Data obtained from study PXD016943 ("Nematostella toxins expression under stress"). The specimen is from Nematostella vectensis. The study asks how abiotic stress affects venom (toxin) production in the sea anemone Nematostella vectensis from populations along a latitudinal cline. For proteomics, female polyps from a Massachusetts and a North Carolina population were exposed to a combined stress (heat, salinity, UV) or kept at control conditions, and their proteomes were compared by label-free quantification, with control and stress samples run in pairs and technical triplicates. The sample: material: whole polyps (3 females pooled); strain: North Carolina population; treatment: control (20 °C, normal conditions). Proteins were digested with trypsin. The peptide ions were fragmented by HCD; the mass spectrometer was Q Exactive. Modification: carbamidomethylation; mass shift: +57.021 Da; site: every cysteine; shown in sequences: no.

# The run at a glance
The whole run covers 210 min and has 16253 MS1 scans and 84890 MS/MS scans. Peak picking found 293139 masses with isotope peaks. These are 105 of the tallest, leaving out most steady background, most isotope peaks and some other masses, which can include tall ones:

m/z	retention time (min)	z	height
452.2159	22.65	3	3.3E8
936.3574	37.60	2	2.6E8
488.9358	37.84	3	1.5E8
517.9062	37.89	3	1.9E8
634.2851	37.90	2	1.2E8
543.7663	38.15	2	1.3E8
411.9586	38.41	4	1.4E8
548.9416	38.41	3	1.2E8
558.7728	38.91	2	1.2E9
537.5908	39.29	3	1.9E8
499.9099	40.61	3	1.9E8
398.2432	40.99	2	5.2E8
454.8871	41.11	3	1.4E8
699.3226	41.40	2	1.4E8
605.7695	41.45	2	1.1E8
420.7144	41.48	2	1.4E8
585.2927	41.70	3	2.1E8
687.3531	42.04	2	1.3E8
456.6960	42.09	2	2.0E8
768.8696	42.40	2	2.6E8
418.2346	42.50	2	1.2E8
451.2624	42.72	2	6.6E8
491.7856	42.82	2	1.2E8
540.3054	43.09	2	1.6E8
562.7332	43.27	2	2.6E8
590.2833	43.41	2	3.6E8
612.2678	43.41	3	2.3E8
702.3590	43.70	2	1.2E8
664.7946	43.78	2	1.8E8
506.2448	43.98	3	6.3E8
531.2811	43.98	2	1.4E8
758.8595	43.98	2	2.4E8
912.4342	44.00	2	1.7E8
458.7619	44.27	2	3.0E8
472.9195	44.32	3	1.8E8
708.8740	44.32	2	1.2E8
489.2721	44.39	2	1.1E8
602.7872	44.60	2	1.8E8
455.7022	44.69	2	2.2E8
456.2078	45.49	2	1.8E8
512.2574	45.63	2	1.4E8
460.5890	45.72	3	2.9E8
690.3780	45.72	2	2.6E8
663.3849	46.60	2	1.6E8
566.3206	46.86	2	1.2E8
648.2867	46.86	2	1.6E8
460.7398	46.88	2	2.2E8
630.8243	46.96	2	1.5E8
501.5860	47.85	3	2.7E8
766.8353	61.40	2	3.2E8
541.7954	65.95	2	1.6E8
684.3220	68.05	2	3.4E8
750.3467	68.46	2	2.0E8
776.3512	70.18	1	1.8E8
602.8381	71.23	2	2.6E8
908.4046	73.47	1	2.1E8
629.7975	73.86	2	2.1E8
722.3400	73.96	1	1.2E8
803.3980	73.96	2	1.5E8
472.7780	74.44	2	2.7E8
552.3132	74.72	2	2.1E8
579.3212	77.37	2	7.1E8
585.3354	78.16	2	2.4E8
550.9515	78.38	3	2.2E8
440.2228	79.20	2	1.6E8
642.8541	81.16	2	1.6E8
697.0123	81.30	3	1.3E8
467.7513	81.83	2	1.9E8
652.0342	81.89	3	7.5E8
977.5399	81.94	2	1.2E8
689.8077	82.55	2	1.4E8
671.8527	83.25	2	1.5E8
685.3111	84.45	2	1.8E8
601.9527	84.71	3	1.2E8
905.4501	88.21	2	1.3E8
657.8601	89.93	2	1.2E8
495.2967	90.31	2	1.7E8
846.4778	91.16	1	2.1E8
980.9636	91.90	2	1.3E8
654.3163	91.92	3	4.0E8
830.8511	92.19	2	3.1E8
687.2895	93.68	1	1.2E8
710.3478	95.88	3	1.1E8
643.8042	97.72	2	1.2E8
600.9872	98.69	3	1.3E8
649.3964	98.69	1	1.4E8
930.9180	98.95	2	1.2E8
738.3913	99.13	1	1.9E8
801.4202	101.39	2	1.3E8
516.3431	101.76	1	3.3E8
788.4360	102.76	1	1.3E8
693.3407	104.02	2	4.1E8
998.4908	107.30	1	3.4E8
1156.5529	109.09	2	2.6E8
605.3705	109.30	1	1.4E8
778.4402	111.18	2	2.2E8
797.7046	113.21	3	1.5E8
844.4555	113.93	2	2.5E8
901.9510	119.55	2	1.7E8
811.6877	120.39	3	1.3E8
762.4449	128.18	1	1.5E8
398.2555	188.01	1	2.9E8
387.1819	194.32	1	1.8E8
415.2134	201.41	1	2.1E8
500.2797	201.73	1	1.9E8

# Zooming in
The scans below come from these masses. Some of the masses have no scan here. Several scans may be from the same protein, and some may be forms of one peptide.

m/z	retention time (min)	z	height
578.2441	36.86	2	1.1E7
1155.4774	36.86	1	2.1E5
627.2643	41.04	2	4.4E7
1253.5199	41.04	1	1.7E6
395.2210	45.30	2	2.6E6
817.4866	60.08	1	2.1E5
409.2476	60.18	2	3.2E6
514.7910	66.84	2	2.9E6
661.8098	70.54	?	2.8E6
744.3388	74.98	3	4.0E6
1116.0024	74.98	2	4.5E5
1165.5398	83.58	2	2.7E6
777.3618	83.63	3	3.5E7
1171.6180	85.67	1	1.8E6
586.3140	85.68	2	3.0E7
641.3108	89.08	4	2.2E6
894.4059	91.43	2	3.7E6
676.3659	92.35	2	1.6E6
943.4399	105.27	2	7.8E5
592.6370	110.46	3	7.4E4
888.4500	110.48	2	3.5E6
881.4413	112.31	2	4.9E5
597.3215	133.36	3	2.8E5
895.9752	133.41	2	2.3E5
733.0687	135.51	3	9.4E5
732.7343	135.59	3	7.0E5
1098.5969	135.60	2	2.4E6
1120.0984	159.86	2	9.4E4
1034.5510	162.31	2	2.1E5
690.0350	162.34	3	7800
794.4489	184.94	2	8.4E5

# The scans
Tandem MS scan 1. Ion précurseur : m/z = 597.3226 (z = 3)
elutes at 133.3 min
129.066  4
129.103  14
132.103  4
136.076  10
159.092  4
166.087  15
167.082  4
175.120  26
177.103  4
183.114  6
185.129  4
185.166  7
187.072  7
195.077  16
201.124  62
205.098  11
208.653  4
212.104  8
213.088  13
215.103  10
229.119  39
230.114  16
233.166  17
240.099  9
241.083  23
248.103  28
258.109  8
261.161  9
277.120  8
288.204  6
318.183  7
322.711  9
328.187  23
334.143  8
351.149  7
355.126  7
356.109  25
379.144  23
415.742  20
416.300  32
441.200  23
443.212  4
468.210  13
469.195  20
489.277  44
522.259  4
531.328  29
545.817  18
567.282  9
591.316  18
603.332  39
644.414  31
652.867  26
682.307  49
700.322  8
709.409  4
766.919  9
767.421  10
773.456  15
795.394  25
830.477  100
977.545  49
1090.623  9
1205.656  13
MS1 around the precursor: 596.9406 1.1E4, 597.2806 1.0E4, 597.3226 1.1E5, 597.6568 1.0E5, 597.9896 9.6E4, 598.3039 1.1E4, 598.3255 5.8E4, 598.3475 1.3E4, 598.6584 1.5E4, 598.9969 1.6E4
Peaks accounted for: 175.120 y1+, 177.103 internal-FG-CO, 187.072 internal-GE, 201.124 internal-DL-CO, 205.098 internal-FG, 208.653 y3++, 215.103 internal-VD, 229.119 internal-DL, 230.114 a2+, 233.166 internal-LF-CO, 240.099 b2-H2O+, 241.083 b2-NH3+, 258.109 b2+, 261.161 internal-LF, 288.204 y2+, 318.183 internal-LFG, 322.711 y5++, 328.187 internal-DLV, 334.143 internal-FGE, 355.126 b3-H2O+, 356.109 b3-NH3+, 415.742 y7++, 416.300 y3+, 443.212 internal-DLVD, 468.210 b4-H2O+, 469.195 b4-NH3+, 489.277 y8++, 531.328 y4+, 545.817 y9++, 567.282 b5-H2O+, 591.316 parent-H2O+++, 603.332 y10++, 644.414 y5+, 652.867 y11++, 682.307 b6-H2O+, 700.322 b6+, 709.409 y12++, 766.919 y13++, 767.421 y13++ M+1, 773.456 y6+, 795.394 b7-H2O+, 830.477 y7+, 977.545 y8+, 1090.623 y9+, 1205.656 y10+
Best candidate: QEDLVDLFGELDKIR (99%)
From: Polyamine-modulated factor 1 (NEMVEDRAFT_v1g236593, A7RSE0)

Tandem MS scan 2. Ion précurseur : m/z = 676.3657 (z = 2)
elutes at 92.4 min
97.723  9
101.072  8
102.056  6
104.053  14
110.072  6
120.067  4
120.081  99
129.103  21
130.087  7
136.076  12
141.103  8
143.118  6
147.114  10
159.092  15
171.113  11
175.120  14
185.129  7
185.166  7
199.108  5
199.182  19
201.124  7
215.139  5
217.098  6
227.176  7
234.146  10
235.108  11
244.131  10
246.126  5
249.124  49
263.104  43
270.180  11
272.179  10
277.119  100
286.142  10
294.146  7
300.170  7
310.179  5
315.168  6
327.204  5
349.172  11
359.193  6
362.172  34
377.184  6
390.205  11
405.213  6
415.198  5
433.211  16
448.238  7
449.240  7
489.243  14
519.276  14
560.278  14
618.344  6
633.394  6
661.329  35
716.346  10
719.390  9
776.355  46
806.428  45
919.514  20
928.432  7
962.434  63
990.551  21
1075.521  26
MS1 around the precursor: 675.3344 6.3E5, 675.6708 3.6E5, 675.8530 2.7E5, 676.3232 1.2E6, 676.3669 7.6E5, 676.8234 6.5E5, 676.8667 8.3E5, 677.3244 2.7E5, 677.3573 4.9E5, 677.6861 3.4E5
Peaks accounted for: 120.081 immonium F, 129.103 y1-H2O+, 130.087 y1-NH3+, 147.114 y1+, 234.146 y2+, 235.108 a2+, 263.104 b2+, 270.180 internal-VAV, 286.142 internal-DVA, 349.172 y3+, 359.193 internal-STVA, 362.172 b3+, 405.213 a4+, 415.198 b4-H2O+, 433.211 b4+, 448.238 y4+, 519.276 y5+, 618.344 y6+, 719.390 y7+, 806.428 y8+, 919.514 y9+, 990.551 y10+
Best candidate: FDVAISTVAVDSK (99%)
From: Uncharacterized protein (NEMVEDRAFT_v1g244012, A7SAP7)

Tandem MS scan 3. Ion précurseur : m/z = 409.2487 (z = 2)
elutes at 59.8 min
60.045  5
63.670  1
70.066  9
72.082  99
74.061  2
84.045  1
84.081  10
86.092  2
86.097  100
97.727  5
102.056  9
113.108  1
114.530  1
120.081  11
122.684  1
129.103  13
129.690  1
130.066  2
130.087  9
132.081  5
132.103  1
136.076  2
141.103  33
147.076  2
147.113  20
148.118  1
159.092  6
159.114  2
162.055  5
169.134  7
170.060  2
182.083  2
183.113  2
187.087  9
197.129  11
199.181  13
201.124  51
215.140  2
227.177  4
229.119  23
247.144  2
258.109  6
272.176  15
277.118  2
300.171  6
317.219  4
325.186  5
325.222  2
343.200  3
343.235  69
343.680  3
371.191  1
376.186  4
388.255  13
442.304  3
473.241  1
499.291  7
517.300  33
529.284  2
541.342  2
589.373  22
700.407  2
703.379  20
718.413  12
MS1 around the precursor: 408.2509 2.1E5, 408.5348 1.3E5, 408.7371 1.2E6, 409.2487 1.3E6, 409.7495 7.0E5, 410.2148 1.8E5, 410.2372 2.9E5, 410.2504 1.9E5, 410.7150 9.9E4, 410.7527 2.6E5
Peaks accounted for: 70.066 immonium P, 72.082 immonium V, 84.045 immonium E-H2O, 84.081 immonium K-NH3, 102.056 immonium E, 120.081 immonium F, 129.103 y1-H2O+, 130.087 y1-NH3+, 147.113 y1+, 148.118 y1+ M+1, 169.134 internal-VP-CO, 197.129 internal-VP, 201.124 a2+, 229.119 b2+, 247.144 internal-FV, 277.118 internal-EF, 325.222 y3-H2O+, 343.235 y3+, 376.186 b3+, 442.304 y4+, 473.241 internal-EFVP, 589.373 y5+, 700.407 y6-H2O+, 718.413 y6+
Best candidate: VEFVPVK (99%)
From: Uncharacterized protein (NEMVEDRAFT_v1g244012, A7SAP7)

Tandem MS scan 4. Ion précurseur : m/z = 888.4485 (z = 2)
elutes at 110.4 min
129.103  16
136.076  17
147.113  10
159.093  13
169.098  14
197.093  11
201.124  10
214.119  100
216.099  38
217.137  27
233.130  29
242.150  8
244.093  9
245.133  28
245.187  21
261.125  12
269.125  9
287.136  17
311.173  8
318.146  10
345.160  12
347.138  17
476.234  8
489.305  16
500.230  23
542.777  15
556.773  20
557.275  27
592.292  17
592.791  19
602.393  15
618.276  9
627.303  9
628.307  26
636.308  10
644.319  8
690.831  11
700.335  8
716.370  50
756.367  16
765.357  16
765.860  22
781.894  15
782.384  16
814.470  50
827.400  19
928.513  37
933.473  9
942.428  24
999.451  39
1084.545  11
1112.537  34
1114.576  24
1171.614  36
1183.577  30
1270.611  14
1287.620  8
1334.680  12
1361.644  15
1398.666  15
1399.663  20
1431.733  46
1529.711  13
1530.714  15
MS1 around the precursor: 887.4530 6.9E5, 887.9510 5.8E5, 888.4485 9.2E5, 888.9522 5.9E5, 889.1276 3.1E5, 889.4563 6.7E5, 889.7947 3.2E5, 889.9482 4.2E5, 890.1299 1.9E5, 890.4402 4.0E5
Peaks accounted for: 129.103 y1-H2O+, 136.076 immonium Y, 147.113 y1+, 159.093 immonium W, 197.093 b2-NH3+, 201.124 y2-NH3+, 214.119 b2+, 318.146 internal-PYG, 345.160 b3+, 489.305 y5+, 602.393 y6+, 716.370 y13++, 781.894 y14++, 814.470 y8+, 928.513 y9+, 1171.614 y11+, 1334.680 y12+, 1431.733 y13+
Best candidate: VNMPYGWNPDIGTLAK (99%)
From: Uncharacterized protein (NEMVEDRAFT_v1g244012, A7SAP7)

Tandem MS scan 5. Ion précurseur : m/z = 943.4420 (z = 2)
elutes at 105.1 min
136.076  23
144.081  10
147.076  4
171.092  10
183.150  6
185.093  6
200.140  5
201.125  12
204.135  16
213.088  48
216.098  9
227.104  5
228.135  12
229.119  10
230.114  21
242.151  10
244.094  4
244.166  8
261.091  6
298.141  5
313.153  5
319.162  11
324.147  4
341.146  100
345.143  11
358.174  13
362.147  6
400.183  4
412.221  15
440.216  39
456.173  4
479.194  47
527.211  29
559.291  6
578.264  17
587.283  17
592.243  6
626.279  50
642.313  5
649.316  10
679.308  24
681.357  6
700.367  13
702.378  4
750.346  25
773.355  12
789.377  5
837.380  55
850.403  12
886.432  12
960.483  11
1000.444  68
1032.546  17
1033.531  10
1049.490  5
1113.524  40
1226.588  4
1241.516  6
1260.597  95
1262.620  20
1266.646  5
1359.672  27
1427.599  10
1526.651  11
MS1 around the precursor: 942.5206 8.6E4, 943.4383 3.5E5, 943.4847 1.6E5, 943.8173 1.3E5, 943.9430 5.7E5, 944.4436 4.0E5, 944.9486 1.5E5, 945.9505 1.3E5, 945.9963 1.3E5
Peaks accounted for: 136.076 immonium Y, 185.093 internal-DP-CO, 200.140 internal-QV-CO, 201.125 internal-TV, 204.135 y2+, 213.088 internal-DP, 216.098 internal-DQ-CO, 228.135 internal-QV, 244.094 internal-DQ, 319.162 y3+, 341.146 internal-PDQ, 440.216 internal-PDQV, 456.173 internal-DPDQ, 479.194 y4+, 527.211 b5+, 578.264 y5+, 587.283 internal-PDQVF, 626.279 b6+, 679.308 y6+, 700.367 internal-PDQVFL, 750.346 y7+, 773.355 b7+, 837.380 y8+, 850.403 y15++, 886.432 b8+, 1000.444 y9+, 1049.490 b9+, 1113.524 y10+, 1260.597 y11+, 1359.672 y12+
Best candidate: ADPDQVFLYSATVCDGK (99%)
From: Uncharacterized protein (NEMVEDRAFT_v1g244012, A7SAP7)

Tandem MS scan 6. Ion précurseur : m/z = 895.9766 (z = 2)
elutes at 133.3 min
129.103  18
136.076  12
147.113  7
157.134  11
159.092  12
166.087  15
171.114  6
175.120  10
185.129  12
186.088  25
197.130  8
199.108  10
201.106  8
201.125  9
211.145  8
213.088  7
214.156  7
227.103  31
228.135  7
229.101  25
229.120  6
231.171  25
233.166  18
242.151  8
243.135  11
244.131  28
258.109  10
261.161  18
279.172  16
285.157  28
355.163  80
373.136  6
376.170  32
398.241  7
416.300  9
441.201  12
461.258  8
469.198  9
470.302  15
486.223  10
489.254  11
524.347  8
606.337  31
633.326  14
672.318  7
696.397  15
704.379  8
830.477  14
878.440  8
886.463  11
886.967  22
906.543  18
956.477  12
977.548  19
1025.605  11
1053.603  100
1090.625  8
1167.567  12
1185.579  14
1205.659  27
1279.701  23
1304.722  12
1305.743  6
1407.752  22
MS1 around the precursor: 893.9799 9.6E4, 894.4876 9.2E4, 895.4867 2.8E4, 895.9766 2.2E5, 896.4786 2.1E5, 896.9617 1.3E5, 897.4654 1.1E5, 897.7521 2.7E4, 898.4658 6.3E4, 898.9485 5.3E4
Peaks accounted for: 175.120 y1+, 258.109 b2+, 373.136 b3+, 416.300 y3+, 469.198 b4-NH3+, 486.223 b4+, 830.477 y7+, 886.463 parent-H2O++, 886.967 parent-NH3++, 977.548 y8+, 1090.625 y9+, 1205.659 y10+, 1304.722 y11+
Best candidate: QEDLVDLFGELDKIR isolated at M+1 (99%)
From: Polyamine-modulated factor 1 (NEMVEDRAFT_v1g236593, A7RSE0)

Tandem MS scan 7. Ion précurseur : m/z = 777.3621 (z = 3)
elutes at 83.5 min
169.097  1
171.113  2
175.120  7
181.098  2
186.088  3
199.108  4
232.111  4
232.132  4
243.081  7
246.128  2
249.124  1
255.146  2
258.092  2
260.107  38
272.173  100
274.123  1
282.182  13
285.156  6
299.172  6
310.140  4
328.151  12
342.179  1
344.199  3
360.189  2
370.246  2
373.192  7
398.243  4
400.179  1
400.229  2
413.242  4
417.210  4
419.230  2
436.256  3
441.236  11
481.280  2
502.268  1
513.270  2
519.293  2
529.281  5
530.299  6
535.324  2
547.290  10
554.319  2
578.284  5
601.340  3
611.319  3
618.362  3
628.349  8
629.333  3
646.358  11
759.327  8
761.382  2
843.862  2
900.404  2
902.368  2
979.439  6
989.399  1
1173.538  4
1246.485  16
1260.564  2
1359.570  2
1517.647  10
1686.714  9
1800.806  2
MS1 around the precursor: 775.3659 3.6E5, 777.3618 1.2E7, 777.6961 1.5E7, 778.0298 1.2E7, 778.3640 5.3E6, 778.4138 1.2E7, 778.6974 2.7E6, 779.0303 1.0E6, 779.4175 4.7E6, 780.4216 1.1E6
Peaks accounted for: 171.113 internal-PT-CO, 175.120 y1+, 181.098 internal-PT-H2O, 199.108 internal-PT, 232.111 a2+, 246.128 internal-CL-CO, 255.146 y2-NH3+, 258.092 internal-PC, 260.107 b2+, 272.173 y2+, 274.123 internal-CL, 310.140 internal-PTE-H2O, 328.151 internal-PTE, 373.192 b3+, 441.236 internal-LPTE, 759.327 y13++, 979.439 y17++, 1173.538 y10+, 1260.564 y11+, 1517.647 y13+
Best candidate: VCLPTELPCSPTSSNHYDPR (90%)
From: Uncharacterized protein (NEMVEDRAFT_v1g244012, A7SAP7)

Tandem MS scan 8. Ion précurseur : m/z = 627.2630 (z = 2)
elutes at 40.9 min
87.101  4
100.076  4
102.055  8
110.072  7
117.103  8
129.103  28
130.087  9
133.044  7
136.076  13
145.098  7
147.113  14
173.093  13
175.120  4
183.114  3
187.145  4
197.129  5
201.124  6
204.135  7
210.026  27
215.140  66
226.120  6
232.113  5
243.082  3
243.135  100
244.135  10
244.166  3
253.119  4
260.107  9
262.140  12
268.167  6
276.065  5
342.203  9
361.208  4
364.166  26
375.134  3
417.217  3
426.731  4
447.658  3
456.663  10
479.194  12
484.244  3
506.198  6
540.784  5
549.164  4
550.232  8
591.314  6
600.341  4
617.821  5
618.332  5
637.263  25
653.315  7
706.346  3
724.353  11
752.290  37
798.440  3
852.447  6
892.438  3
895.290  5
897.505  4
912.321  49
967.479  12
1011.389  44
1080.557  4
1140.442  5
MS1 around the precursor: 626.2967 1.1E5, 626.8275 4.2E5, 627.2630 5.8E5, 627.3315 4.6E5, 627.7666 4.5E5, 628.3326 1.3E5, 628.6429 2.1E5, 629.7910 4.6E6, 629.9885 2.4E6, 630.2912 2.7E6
Peaks accounted for: 102.055 immonium E, 129.103 y1-H2O+, 130.087 y1-NH3+, 133.044 immonium C(cam), 147.113 y1+, 204.135 y2+, 215.140 a2+, 232.113 internal-VC-CO, 243.135 b2+, 260.107 internal-VC, 276.065 internal-CD, 342.203 b3+, 364.166 y3+, 375.134 internal-VCD, 447.658 y8-H2O++, 456.663 y8++, 479.194 y4+, 506.198 y9++, 550.232 y5+, 637.263 y6+, 752.290 y7+, 895.290 y8-NH3+, 912.321 y8+, 1011.389 y9+, 1140.442 y10+
Best candidate: LEVCDSADCGK (99%)
From: Uncharacterized protein (NEMVEDRAFT_v1g244012, A7SAP7)

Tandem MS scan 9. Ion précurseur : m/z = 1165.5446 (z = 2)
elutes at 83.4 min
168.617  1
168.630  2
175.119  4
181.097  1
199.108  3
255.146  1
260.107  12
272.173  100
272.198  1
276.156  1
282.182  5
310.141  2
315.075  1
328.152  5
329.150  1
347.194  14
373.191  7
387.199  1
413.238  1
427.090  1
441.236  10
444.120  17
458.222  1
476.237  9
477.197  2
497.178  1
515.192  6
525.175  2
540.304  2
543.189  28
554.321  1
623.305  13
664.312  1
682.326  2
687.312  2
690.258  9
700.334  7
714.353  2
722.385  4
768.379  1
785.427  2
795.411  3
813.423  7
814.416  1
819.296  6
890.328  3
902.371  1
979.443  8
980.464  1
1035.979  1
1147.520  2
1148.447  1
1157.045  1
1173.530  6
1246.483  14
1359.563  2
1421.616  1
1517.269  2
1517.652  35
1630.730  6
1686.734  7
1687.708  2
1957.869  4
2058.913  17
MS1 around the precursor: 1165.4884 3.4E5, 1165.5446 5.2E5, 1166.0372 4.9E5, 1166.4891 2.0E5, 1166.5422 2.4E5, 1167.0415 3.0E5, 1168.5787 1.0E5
The same neutral mass as scan 7, in a different charge state and at about the same time. Recurring here: scan 7's b2+, b3+, y1+, y2+, y10+, y13+ and y17++.
Peaks accounted for: 175.119 y1+, 181.097 internal-PT-H2O, 199.108 internal-PT, 255.146 y2-NH3+, 260.107 b2+, 272.173 y2+, 310.141 internal-PTE-H2O, 328.152 internal-PTE, 373.191 b3+, 387.199 y3+, 441.236 internal-LPTE, 682.326 b6-H2O+, 700.334 b6+, 785.427 a7+, 795.411 b7-H2O+, 813.423 b7+, 979.443 y17++, 1035.979 y18++, 1173.530 y10+, 1517.652 y13+, 1630.730 y14+, 1957.869 y17+, 2058.913 b18+
Best candidate: VCLPTELPCSPTSSNHYDPR (90%)
From: Uncharacterized protein (NEMVEDRAFT_v1g244012, A7SAP7)

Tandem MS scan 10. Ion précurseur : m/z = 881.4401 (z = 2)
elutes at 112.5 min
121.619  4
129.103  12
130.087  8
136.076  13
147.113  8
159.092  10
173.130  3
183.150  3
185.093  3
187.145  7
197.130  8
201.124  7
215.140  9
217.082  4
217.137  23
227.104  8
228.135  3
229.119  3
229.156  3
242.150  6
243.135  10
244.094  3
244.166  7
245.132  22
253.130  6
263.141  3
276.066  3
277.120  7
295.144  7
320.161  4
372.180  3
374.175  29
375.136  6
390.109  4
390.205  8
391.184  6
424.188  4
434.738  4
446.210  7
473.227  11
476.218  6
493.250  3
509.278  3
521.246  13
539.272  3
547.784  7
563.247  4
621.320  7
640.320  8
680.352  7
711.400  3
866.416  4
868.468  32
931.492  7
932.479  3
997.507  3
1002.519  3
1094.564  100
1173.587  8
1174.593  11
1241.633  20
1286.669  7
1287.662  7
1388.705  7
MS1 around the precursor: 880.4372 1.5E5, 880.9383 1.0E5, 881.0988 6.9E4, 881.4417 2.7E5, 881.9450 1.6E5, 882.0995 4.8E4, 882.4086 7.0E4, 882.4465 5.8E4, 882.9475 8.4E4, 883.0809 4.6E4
Peaks accounted for: 215.140 internal-LE-CO, 217.137 a2+, 227.104 internal-PE, 229.156 y2+, 243.135 internal-LE, 245.132 b2+, 277.120 internal-EF, 295.144 internal-FF, 374.175 b3+, 390.205 internal-LEF, 424.188 internal-EFF, 434.738 y9++, 493.250 a4+, 521.246 b4+, 539.272 y11-NH3++, 547.784 y11++, 621.320 y12++, 868.468 y9+, 997.507 y10+, 1094.564 y11+, 1241.633 y12+, 1388.705 y13+
Best candidate: MLEFFPEPQGSGGRPL (90%)
From: Uncharacterized protein (NEMVEDRAFT_v1g244012, A7SAP7)

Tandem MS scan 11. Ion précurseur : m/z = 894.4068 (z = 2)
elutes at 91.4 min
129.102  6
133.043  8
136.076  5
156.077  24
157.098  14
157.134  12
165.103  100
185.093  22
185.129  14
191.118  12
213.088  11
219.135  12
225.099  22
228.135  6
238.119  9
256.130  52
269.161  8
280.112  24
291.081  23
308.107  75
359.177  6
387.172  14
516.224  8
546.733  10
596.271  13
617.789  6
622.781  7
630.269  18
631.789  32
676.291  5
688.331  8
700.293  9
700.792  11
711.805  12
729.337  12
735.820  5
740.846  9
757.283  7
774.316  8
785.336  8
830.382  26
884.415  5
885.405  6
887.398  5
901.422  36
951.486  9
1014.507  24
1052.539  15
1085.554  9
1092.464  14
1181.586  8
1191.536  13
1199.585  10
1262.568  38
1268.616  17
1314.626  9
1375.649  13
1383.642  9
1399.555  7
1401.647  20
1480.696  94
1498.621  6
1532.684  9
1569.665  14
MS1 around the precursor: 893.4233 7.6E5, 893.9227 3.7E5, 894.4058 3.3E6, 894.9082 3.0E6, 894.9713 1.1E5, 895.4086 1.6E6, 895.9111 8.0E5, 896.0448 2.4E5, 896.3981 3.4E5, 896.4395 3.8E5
Peaks accounted for: 133.043 immonium C(cam), 219.135 y2+, 280.112 a2+, 308.107 b2+, 740.846 y14++, 785.336 b14++, 951.486 y9+, 1052.539 y10+, 1181.586 y11+, 1268.616 y12+, 1383.642 y13+, 1399.555 b12+, 1480.696 y14+, 1498.621 b13+, 1569.665 b14+
Best candidate: FCPDSETGSRFDVAIS (99%)
From: Uncharacterized protein (NEMVEDRAFT_v1g244012, A7SAP7)

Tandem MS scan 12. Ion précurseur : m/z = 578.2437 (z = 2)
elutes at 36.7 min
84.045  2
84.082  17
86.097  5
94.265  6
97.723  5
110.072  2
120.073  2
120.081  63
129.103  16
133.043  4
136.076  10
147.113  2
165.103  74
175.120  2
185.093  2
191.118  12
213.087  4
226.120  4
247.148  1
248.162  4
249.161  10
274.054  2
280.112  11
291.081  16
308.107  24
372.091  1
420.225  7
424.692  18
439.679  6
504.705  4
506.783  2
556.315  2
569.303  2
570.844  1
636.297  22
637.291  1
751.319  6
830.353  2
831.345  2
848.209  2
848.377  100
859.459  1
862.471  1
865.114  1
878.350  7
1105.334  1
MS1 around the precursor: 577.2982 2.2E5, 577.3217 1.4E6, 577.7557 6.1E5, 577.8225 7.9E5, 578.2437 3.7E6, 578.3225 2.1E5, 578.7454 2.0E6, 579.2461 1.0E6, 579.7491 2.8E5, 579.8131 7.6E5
Relative to scan 11, this peptide measures about 632.33 Da lighter. Shared peaks include scan 11's b2+. Shifted by that mass, divided by the ion's charge: that scan's y12+ to 636.297 (y6+ here), y13+ to 751.319 (y7+ here), y14+ to 848.377 (y8+ here), y14++ to 424.692 (y8++ here).
Peaks accounted for: 84.045 immonium E-H2O, 120.081 immonium F, 133.043 immonium C(cam), 175.120 y1+, 185.093 internal-PD-CO, 213.087 internal-PD, 280.112 a2+, 308.107 b2+, 420.225 y4+, 424.692 y8++, 504.705 y9++, 636.297 y6+, 751.319 y7+, 831.345 y8-NH3+, 848.377 y8+
Best candidate: FCPDSETGSR (99%)
From: Uncharacterized protein (NEMVEDRAFT_v1g244012, A7SAP7)

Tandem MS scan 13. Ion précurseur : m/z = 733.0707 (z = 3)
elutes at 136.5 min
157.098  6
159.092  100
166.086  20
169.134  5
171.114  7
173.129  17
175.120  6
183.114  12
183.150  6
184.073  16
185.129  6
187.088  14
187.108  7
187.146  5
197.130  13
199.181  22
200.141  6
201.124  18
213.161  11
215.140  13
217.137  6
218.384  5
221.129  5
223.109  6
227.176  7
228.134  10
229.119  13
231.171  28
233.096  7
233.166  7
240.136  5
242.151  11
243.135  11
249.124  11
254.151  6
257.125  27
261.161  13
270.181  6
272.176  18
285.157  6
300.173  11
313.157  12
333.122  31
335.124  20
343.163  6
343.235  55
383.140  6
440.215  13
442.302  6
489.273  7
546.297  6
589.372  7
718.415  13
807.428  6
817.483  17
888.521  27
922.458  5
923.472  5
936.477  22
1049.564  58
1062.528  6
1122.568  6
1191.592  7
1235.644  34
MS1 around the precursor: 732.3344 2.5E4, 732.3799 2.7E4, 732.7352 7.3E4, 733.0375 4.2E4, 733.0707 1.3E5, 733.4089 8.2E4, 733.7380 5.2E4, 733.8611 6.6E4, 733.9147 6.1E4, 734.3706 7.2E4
Peaks accounted for: 159.092 immonium W, 173.129 a2+, 183.114 b2-H2O+, 201.124 b2+, 254.151 b3-H2O+, 270.181 internal-VAV, 343.163 internal-NID, 343.235 y3+, 440.215 internal-PNID, 442.302 y4+, 589.372 y5+, 718.415 y6+, 817.483 y7+, 888.521 y8+, 922.458 b10+, 1191.592 b12-H2O+
Best candidate: VTAGPGPNIDWTVAVEFVPVK isolated at M+1 (90%)
From: Uncharacterized protein (NEMVEDRAFT_v1g244012, A7SAP7)

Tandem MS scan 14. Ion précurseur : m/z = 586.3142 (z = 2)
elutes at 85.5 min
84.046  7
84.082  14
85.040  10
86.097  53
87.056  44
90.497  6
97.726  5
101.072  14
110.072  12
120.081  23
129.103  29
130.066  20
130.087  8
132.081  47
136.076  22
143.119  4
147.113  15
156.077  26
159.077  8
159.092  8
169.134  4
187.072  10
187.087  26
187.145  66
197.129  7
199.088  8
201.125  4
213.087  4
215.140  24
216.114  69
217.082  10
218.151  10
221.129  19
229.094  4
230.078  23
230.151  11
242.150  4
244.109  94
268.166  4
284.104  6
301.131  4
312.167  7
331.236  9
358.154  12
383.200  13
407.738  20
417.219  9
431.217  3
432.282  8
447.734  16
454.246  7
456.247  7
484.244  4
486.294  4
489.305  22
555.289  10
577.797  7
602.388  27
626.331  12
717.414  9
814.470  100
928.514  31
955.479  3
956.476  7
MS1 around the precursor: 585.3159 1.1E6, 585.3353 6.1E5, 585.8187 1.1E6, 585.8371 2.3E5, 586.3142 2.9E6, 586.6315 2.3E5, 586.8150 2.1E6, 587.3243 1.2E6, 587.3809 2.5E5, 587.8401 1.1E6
Compared with scan 4, this peptide measures about 604.27 Da lighter. The peaks in common include scan 4's y1+, y5+, y6+, y8+ and y9+.
Peaks accounted for: 84.082 immonium K-NH3, 86.097 immonium L/I, 87.056 immonium N, 129.103 y1-H2O+, 130.087 y1-NH3+, 147.113 y1+, 159.077 internal-GT, 159.092 immonium W, 187.145 internal-TL-CO, 197.129 internal-TL-H2O, 201.125 y2-NH3+, 213.087 internal-PD, 215.140 internal-TL, 216.114 a2+, 218.151 y2+, 244.109 b2+, 301.131 internal-WN, 331.236 y3+, 358.154 b3+, 407.738 y8++, 432.282 y4+, 456.247 y9-NH3++, 484.244 internal-PDIGT, 489.305 y5+, 577.797 parent-NH3++, 602.388 y6+, 717.414 y7+, 814.470 y8+, 928.514 y9+
Best candidate: GWNPDIGTLAK (99%)
From: Uncharacterized protein (NEMVEDRAFT_v1g244012, A7SAP7)

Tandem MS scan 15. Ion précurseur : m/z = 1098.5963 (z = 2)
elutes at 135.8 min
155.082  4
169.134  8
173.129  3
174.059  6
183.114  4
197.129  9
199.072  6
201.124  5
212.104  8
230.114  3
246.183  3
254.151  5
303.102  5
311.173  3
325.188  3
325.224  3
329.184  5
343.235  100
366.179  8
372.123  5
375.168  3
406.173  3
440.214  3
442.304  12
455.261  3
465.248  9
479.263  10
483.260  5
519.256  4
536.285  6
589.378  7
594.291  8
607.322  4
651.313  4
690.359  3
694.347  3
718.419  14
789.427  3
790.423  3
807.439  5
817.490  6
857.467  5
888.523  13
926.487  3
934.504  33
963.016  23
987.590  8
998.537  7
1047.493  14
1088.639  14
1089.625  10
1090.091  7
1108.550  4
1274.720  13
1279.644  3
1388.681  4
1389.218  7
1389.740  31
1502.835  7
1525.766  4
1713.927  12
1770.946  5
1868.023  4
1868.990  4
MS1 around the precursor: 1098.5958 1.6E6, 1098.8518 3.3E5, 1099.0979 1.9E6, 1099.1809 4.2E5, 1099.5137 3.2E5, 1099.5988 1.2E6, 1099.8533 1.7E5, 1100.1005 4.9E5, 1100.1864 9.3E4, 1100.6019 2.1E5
Relative to scan 3, this peptide measures about 1378.70 Da heavier. Shared peaks include scan 3's y3+, y4+, y5+ and y6+.
Peaks accounted for: 155.082 internal-GP, 169.134 internal-VP-CO, 173.129 a2+, 183.114 b2-H2O+, 197.129 internal-VP, 201.124 b2+, 212.104 internal-PN, 230.114 internal-TAG, 246.183 y2+, 254.151 b3-H2O+, 311.173 b4-H2O+, 325.188 internal-PNI, 325.224 y3-H2O+, 329.184 b4+, 343.235 y3+, 366.179 internal-PGPN, 440.214 internal-PNID, 442.304 y4+, 455.261 a6+, 465.248 b6-H2O+, 479.263 internal-PGPNI, 483.260 b6+, 589.378 y5+, 594.291 internal-PGPNID, 694.347 b8+, 718.419 y6+, 789.427 b9-H2O+, 790.423 b9-H2O+ M+1, 807.439 b9+, 817.490 y7+, 857.467 y15++, 888.523 y8+, 934.504 y17++, 963.016 y18++, 987.590 y9+, 998.537 y19++, 1088.639 y10+, 1090.091 parent-NH3++, 1108.550 b11+, 1274.720 y11+, 1389.740 y12+, 1502.835 y13+, 1713.927 y15+, 1770.946 y16+
Best candidate: VTAGPGPNIDWTVAVEFVPVK (99%)
From: Uncharacterized protein (NEMVEDRAFT_v1g244012, A7SAP7)

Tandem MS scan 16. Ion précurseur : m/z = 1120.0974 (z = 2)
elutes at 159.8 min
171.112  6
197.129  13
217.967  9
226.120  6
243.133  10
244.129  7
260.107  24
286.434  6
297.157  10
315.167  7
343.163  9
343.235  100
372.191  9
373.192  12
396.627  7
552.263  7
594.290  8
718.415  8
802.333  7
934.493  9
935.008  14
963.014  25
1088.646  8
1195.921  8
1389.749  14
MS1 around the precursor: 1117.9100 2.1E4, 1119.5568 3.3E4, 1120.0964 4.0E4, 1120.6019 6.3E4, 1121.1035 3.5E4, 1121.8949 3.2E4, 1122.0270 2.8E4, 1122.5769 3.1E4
Peaks accounted for: 171.112 internal-VA, 197.129 internal-VP, 226.120 b2-H2O+, 244.129 b2+, 297.157 b3-H2O+, 315.167 b3+, 343.163 internal-NID, 343.235 y3+, 372.191 b4+, 594.290 internal-PGPNID, 718.415 y6+, 963.014 y18++, 1088.646 y10+, 1389.749 y12+
Best candidate: [+43.0058]-VTAGPGPNIDWTVAVEFVPVK (40%)
From: Uncharacterized protein (NEMVEDRAFT_v1g244012, A7SAP7), if the peptide is right

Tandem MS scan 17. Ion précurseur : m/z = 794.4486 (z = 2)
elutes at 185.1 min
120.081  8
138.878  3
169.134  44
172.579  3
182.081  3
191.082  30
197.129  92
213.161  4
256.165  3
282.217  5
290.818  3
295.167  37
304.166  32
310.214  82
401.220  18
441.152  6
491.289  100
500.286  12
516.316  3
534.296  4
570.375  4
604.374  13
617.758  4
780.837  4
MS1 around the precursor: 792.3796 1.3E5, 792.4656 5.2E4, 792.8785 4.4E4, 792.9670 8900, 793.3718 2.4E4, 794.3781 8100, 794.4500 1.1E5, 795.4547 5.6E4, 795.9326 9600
Peaks accounted for: nothing assigned
Best candidate: no peptide assigned

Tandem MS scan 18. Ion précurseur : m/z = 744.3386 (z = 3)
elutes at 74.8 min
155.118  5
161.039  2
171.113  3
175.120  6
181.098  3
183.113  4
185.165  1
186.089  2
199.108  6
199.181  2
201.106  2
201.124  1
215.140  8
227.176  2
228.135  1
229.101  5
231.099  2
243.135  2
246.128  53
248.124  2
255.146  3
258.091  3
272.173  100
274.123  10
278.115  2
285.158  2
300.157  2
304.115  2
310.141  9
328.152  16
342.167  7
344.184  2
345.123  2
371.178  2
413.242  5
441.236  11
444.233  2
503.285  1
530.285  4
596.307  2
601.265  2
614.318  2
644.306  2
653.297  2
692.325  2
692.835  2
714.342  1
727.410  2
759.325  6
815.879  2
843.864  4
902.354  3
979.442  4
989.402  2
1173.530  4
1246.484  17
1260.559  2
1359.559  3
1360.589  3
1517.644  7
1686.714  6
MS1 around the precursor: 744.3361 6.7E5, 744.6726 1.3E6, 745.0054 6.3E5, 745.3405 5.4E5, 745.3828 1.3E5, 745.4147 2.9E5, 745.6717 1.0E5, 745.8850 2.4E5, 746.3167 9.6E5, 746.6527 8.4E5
Compared with scan 7, the neutral mass is about 99.07 Da lighter. Shared peaks include scan 7's y1+, y2+, y10+, y11+, y13+, y13++ and y17++. Shifted by that mass: that scan's b3+ to 274.123 (b2+ here).
Peaks accounted for: 171.113 internal-PT-CO, 175.120 y1+, 181.098 internal-PT-H2O, 199.108 internal-PT, 215.140 internal-EL-CO, 231.099 internal-TE, 243.135 internal-EL, 246.128 a2+, 255.146 y2-NH3+, 258.091 internal-PC, 272.173 y2+, 274.123 b2+, 310.141 internal-PTE-H2O, 328.152 internal-PTE, 344.184 internal-TEL, 345.123 internal-PCS, 371.178 b3+, 441.236 internal-LPTE, 601.265 b5+, 653.297 y17+++, 714.342 b6+, 759.325 y13++, 815.879 y14++, 979.442 y17++, 1173.530 y10+, 1260.559 y11+, 1517.644 y13+
Best candidate: CLPTELPCSPTSSNHYDPR (90%)
From: Uncharacterized protein (NEMVEDRAFT_v1g244012, A7SAP7)

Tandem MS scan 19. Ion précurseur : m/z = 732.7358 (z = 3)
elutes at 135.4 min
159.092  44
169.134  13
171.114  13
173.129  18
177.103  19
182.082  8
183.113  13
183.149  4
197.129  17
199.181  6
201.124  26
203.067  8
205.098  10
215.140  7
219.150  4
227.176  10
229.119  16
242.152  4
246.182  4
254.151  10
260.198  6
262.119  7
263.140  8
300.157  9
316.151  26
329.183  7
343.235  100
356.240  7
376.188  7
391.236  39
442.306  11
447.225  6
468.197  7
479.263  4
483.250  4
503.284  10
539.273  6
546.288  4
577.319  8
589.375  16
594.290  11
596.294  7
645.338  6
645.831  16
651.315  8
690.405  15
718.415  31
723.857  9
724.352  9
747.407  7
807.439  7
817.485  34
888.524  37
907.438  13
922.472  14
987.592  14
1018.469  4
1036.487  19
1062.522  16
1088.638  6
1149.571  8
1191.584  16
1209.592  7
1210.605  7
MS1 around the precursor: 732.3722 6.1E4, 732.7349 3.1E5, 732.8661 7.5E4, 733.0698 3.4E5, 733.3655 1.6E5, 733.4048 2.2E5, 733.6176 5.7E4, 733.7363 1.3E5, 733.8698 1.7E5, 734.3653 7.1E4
The same neutral mass as scan 15, at another charge and at about the same time. The peaks in common include scan 15's y3+, y4+, y5+, y6+, y7+, y8+, y9+ and y10+.
Peaks accounted for: 159.092 immonium W, 169.134 internal-VP-CO, 171.114 internal-VA, 173.129 a2+, 183.113 b2-H2O+, 197.129 internal-VP, 201.124 b2+, 229.119 internal-ID, 246.182 y2+, 254.151 b3-H2O+, 300.157 internal-AVE, 329.183 b4+, 343.235 y3+, 376.188 internal-VEF, 442.306 y4+, 447.225 internal-AVEF, 479.263 internal-PGPNI, 589.375 y5+, 594.290 internal-PGPNID, 718.415 y6+, 807.439 b9+, 817.485 y7+, 888.524 y8+, 922.472 b10+, 987.592 y9+, 1088.638 y10+, 1191.584 b12-H2O+, 1209.592 b12+, 1210.605 b12+ M+1
Best candidate: VTAGPGPNIDWTVAVEFVPVK (99%)
From: Uncharacterized protein (NEMVEDRAFT_v1g244012, A7SAP7)

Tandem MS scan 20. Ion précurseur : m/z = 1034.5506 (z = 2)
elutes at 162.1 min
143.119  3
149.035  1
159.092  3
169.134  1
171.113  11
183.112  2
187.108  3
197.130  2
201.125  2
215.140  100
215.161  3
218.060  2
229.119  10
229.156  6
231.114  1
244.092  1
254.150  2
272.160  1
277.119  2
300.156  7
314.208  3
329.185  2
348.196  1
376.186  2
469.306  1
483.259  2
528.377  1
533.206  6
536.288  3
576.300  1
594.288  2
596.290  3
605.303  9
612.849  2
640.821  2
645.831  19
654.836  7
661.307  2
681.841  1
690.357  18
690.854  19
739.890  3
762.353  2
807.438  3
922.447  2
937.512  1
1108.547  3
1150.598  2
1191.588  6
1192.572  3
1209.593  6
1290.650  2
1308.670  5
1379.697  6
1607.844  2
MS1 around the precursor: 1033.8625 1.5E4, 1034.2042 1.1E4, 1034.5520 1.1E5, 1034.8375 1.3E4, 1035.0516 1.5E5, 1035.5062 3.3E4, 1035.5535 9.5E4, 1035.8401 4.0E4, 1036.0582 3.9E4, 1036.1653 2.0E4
Against scan 15, the neutral mass is about 128.09 Da lighter. Shared peaks include scan 15's b2+, b4+, b6+, b9+ and b11+. Shifted by that mass: that scan's y3+ to 215.140 (y2+ here), y4+ to 314.208 (y3+ here).
Peaks accounted for: 143.119 internal-VA-CO, 159.092 immonium W, 171.113 internal-VA, 183.112 b2-H2O+, 197.130 y2-H2O+, 201.125 b2+, 215.140 y2+, 229.119 internal-ID, 254.150 b3-H2O+, 272.160 b3+, 277.119 internal-EF, 300.156 internal-AVE, 314.208 y3+, 329.185 b4+, 376.186 internal-VEF, 483.259 b6+, 594.288 internal-PGPNID, 807.438 b9+, 1108.547 b11+, 1191.588 b12-H2O+, 1192.572 b12-NH3+, 1209.593 b12+, 1290.650 b13-H2O+, 1308.670 b13+, 1379.697 b14+
Best candidate: VTAGPGPNIDWTVAVEFVPV (99%)
From: Uncharacterized protein (NEMVEDRAFT_v1g244012, A7SAP7)

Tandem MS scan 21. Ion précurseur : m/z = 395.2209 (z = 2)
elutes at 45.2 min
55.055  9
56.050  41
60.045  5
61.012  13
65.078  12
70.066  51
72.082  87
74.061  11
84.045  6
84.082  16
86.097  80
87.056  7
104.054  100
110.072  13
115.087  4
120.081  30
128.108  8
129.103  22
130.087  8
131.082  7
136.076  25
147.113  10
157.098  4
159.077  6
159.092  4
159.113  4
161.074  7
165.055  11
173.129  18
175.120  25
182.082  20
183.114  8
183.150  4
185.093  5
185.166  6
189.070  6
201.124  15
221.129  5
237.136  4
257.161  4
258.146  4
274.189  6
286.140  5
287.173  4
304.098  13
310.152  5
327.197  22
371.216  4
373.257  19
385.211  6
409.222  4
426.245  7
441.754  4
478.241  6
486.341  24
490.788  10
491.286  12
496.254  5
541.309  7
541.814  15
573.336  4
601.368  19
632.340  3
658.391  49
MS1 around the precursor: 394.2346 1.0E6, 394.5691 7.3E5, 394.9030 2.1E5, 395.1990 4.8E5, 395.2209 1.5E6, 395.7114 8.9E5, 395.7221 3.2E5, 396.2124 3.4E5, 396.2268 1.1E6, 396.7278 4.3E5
Peaks accounted for: 72.082 immonium V, 86.097 immonium L/I, 104.054 immonium M, 161.074 a2+, 175.120 y1+, 189.070 b2+, 257.161 y2-NH3+, 274.189 y2+, 286.140 internal-GDI, 304.098 b3+, 373.257 y3+, 385.211 internal-GDIV, 486.341 y4+, 601.368 y5+, 658.391 y6+
Best candidate: MGDIVVR (99%)
From: Uncharacterized protein (NEMVEDRAFT_v1g244012, A7SAP7)

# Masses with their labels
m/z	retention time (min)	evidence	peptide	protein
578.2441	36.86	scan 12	FCPDSETGSR	Uncharacterized protein (A7SAP7)
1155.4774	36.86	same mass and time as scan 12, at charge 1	FCPDSETGSR	Uncharacterized protein (A7SAP7)
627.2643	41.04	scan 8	LEVCDSADCGK	Uncharacterized protein (A7SAP7)
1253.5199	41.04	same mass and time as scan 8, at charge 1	LEVCDSADCGK	Uncharacterized protein (A7SAP7)
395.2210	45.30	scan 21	MGDIVVR	Uncharacterized protein (A7SAP7)
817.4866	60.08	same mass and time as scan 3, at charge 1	VEFVPVK	Uncharacterized protein (A7SAP7)
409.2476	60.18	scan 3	VEFVPVK	Uncharacterized protein (A7SAP7)
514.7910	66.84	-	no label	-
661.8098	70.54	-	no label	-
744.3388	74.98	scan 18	CLPTELPCSPTSSNHYDPR	Uncharacterized protein (A7SAP7)
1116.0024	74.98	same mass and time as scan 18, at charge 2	CLPTELPCSPTSSNHYDPR	Uncharacterized protein (A7SAP7)
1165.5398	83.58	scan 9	VCLPTELPCSPTSSNHYDPR	Uncharacterized protein (A7SAP7)
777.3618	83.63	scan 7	VCLPTELPCSPTSSNHYDPR	Uncharacterized protein (A7SAP7)
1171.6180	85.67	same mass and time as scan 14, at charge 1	GWNPDIGTLAK	Uncharacterized protein (A7SAP7)
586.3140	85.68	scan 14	GWNPDIGTLAK	Uncharacterized protein (A7SAP7)
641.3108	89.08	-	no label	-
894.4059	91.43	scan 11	FCPDSETGSRFDVAIS	Uncharacterized protein (A7SAP7)
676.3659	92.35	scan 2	FDVAISTVAVDSK	Uncharacterized protein (A7SAP7)
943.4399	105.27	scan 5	ADPDQVFLYSATVCDGK	Uncharacterized protein (A7SAP7)
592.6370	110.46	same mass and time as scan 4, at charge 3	VNMPYGWNPDIGTLAK	Uncharacterized protein (A7SAP7)
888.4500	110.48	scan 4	VNMPYGWNPDIGTLAK	Uncharacterized protein (A7SAP7)
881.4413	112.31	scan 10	MLEFFPEPQGSGGRPL	Uncharacterized protein (A7SAP7)
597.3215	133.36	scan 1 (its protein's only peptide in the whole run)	QEDLVDLFGELDKIR	Polyamine-modulated factor 1 (A7RSE0) (rests on one peptide)
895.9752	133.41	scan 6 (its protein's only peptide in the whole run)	QEDLVDLFGELDKIR isolated at M+1	Polyamine-modulated factor 1 (A7RSE0) (rests on one peptide)
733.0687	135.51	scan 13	VTAGPGPNIDWTVAVEFVPVK isolated at M+1	Uncharacterized protein (A7SAP7)
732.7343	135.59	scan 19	VTAGPGPNIDWTVAVEFVPVK	Uncharacterized protein (A7SAP7)
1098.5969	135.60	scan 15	VTAGPGPNIDWTVAVEFVPVK	Uncharacterized protein (A7SAP7)
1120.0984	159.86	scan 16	[+43.0058]-VTAGPGPNIDWTVAVEFVPVK (only a guess)	Uncharacterized protein (A7SAP7), if the peptide is right
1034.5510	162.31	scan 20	VTAGPGPNIDWTVAVEFVPV	Uncharacterized protein (A7SAP7)
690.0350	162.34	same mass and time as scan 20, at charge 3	VTAGPGPNIDWTVAVEFVPV	Uncharacterized protein (A7SAP7)
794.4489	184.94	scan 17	no label	-

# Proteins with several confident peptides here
- Scans 2, 3, 4, 5, 7, 8, 9, 10, 11, 12, 13, 14, 15, 18, 19, 20 and 21: 14 peptides of Uncharacterized protein (NEMVEDRAFT_v1g244012, A7SAP7). These scans cover residues 44-60, 71-97, 122-149, 162-177, 206-228 and 235-254 of its 299 residues. Scan 16 may belong here too.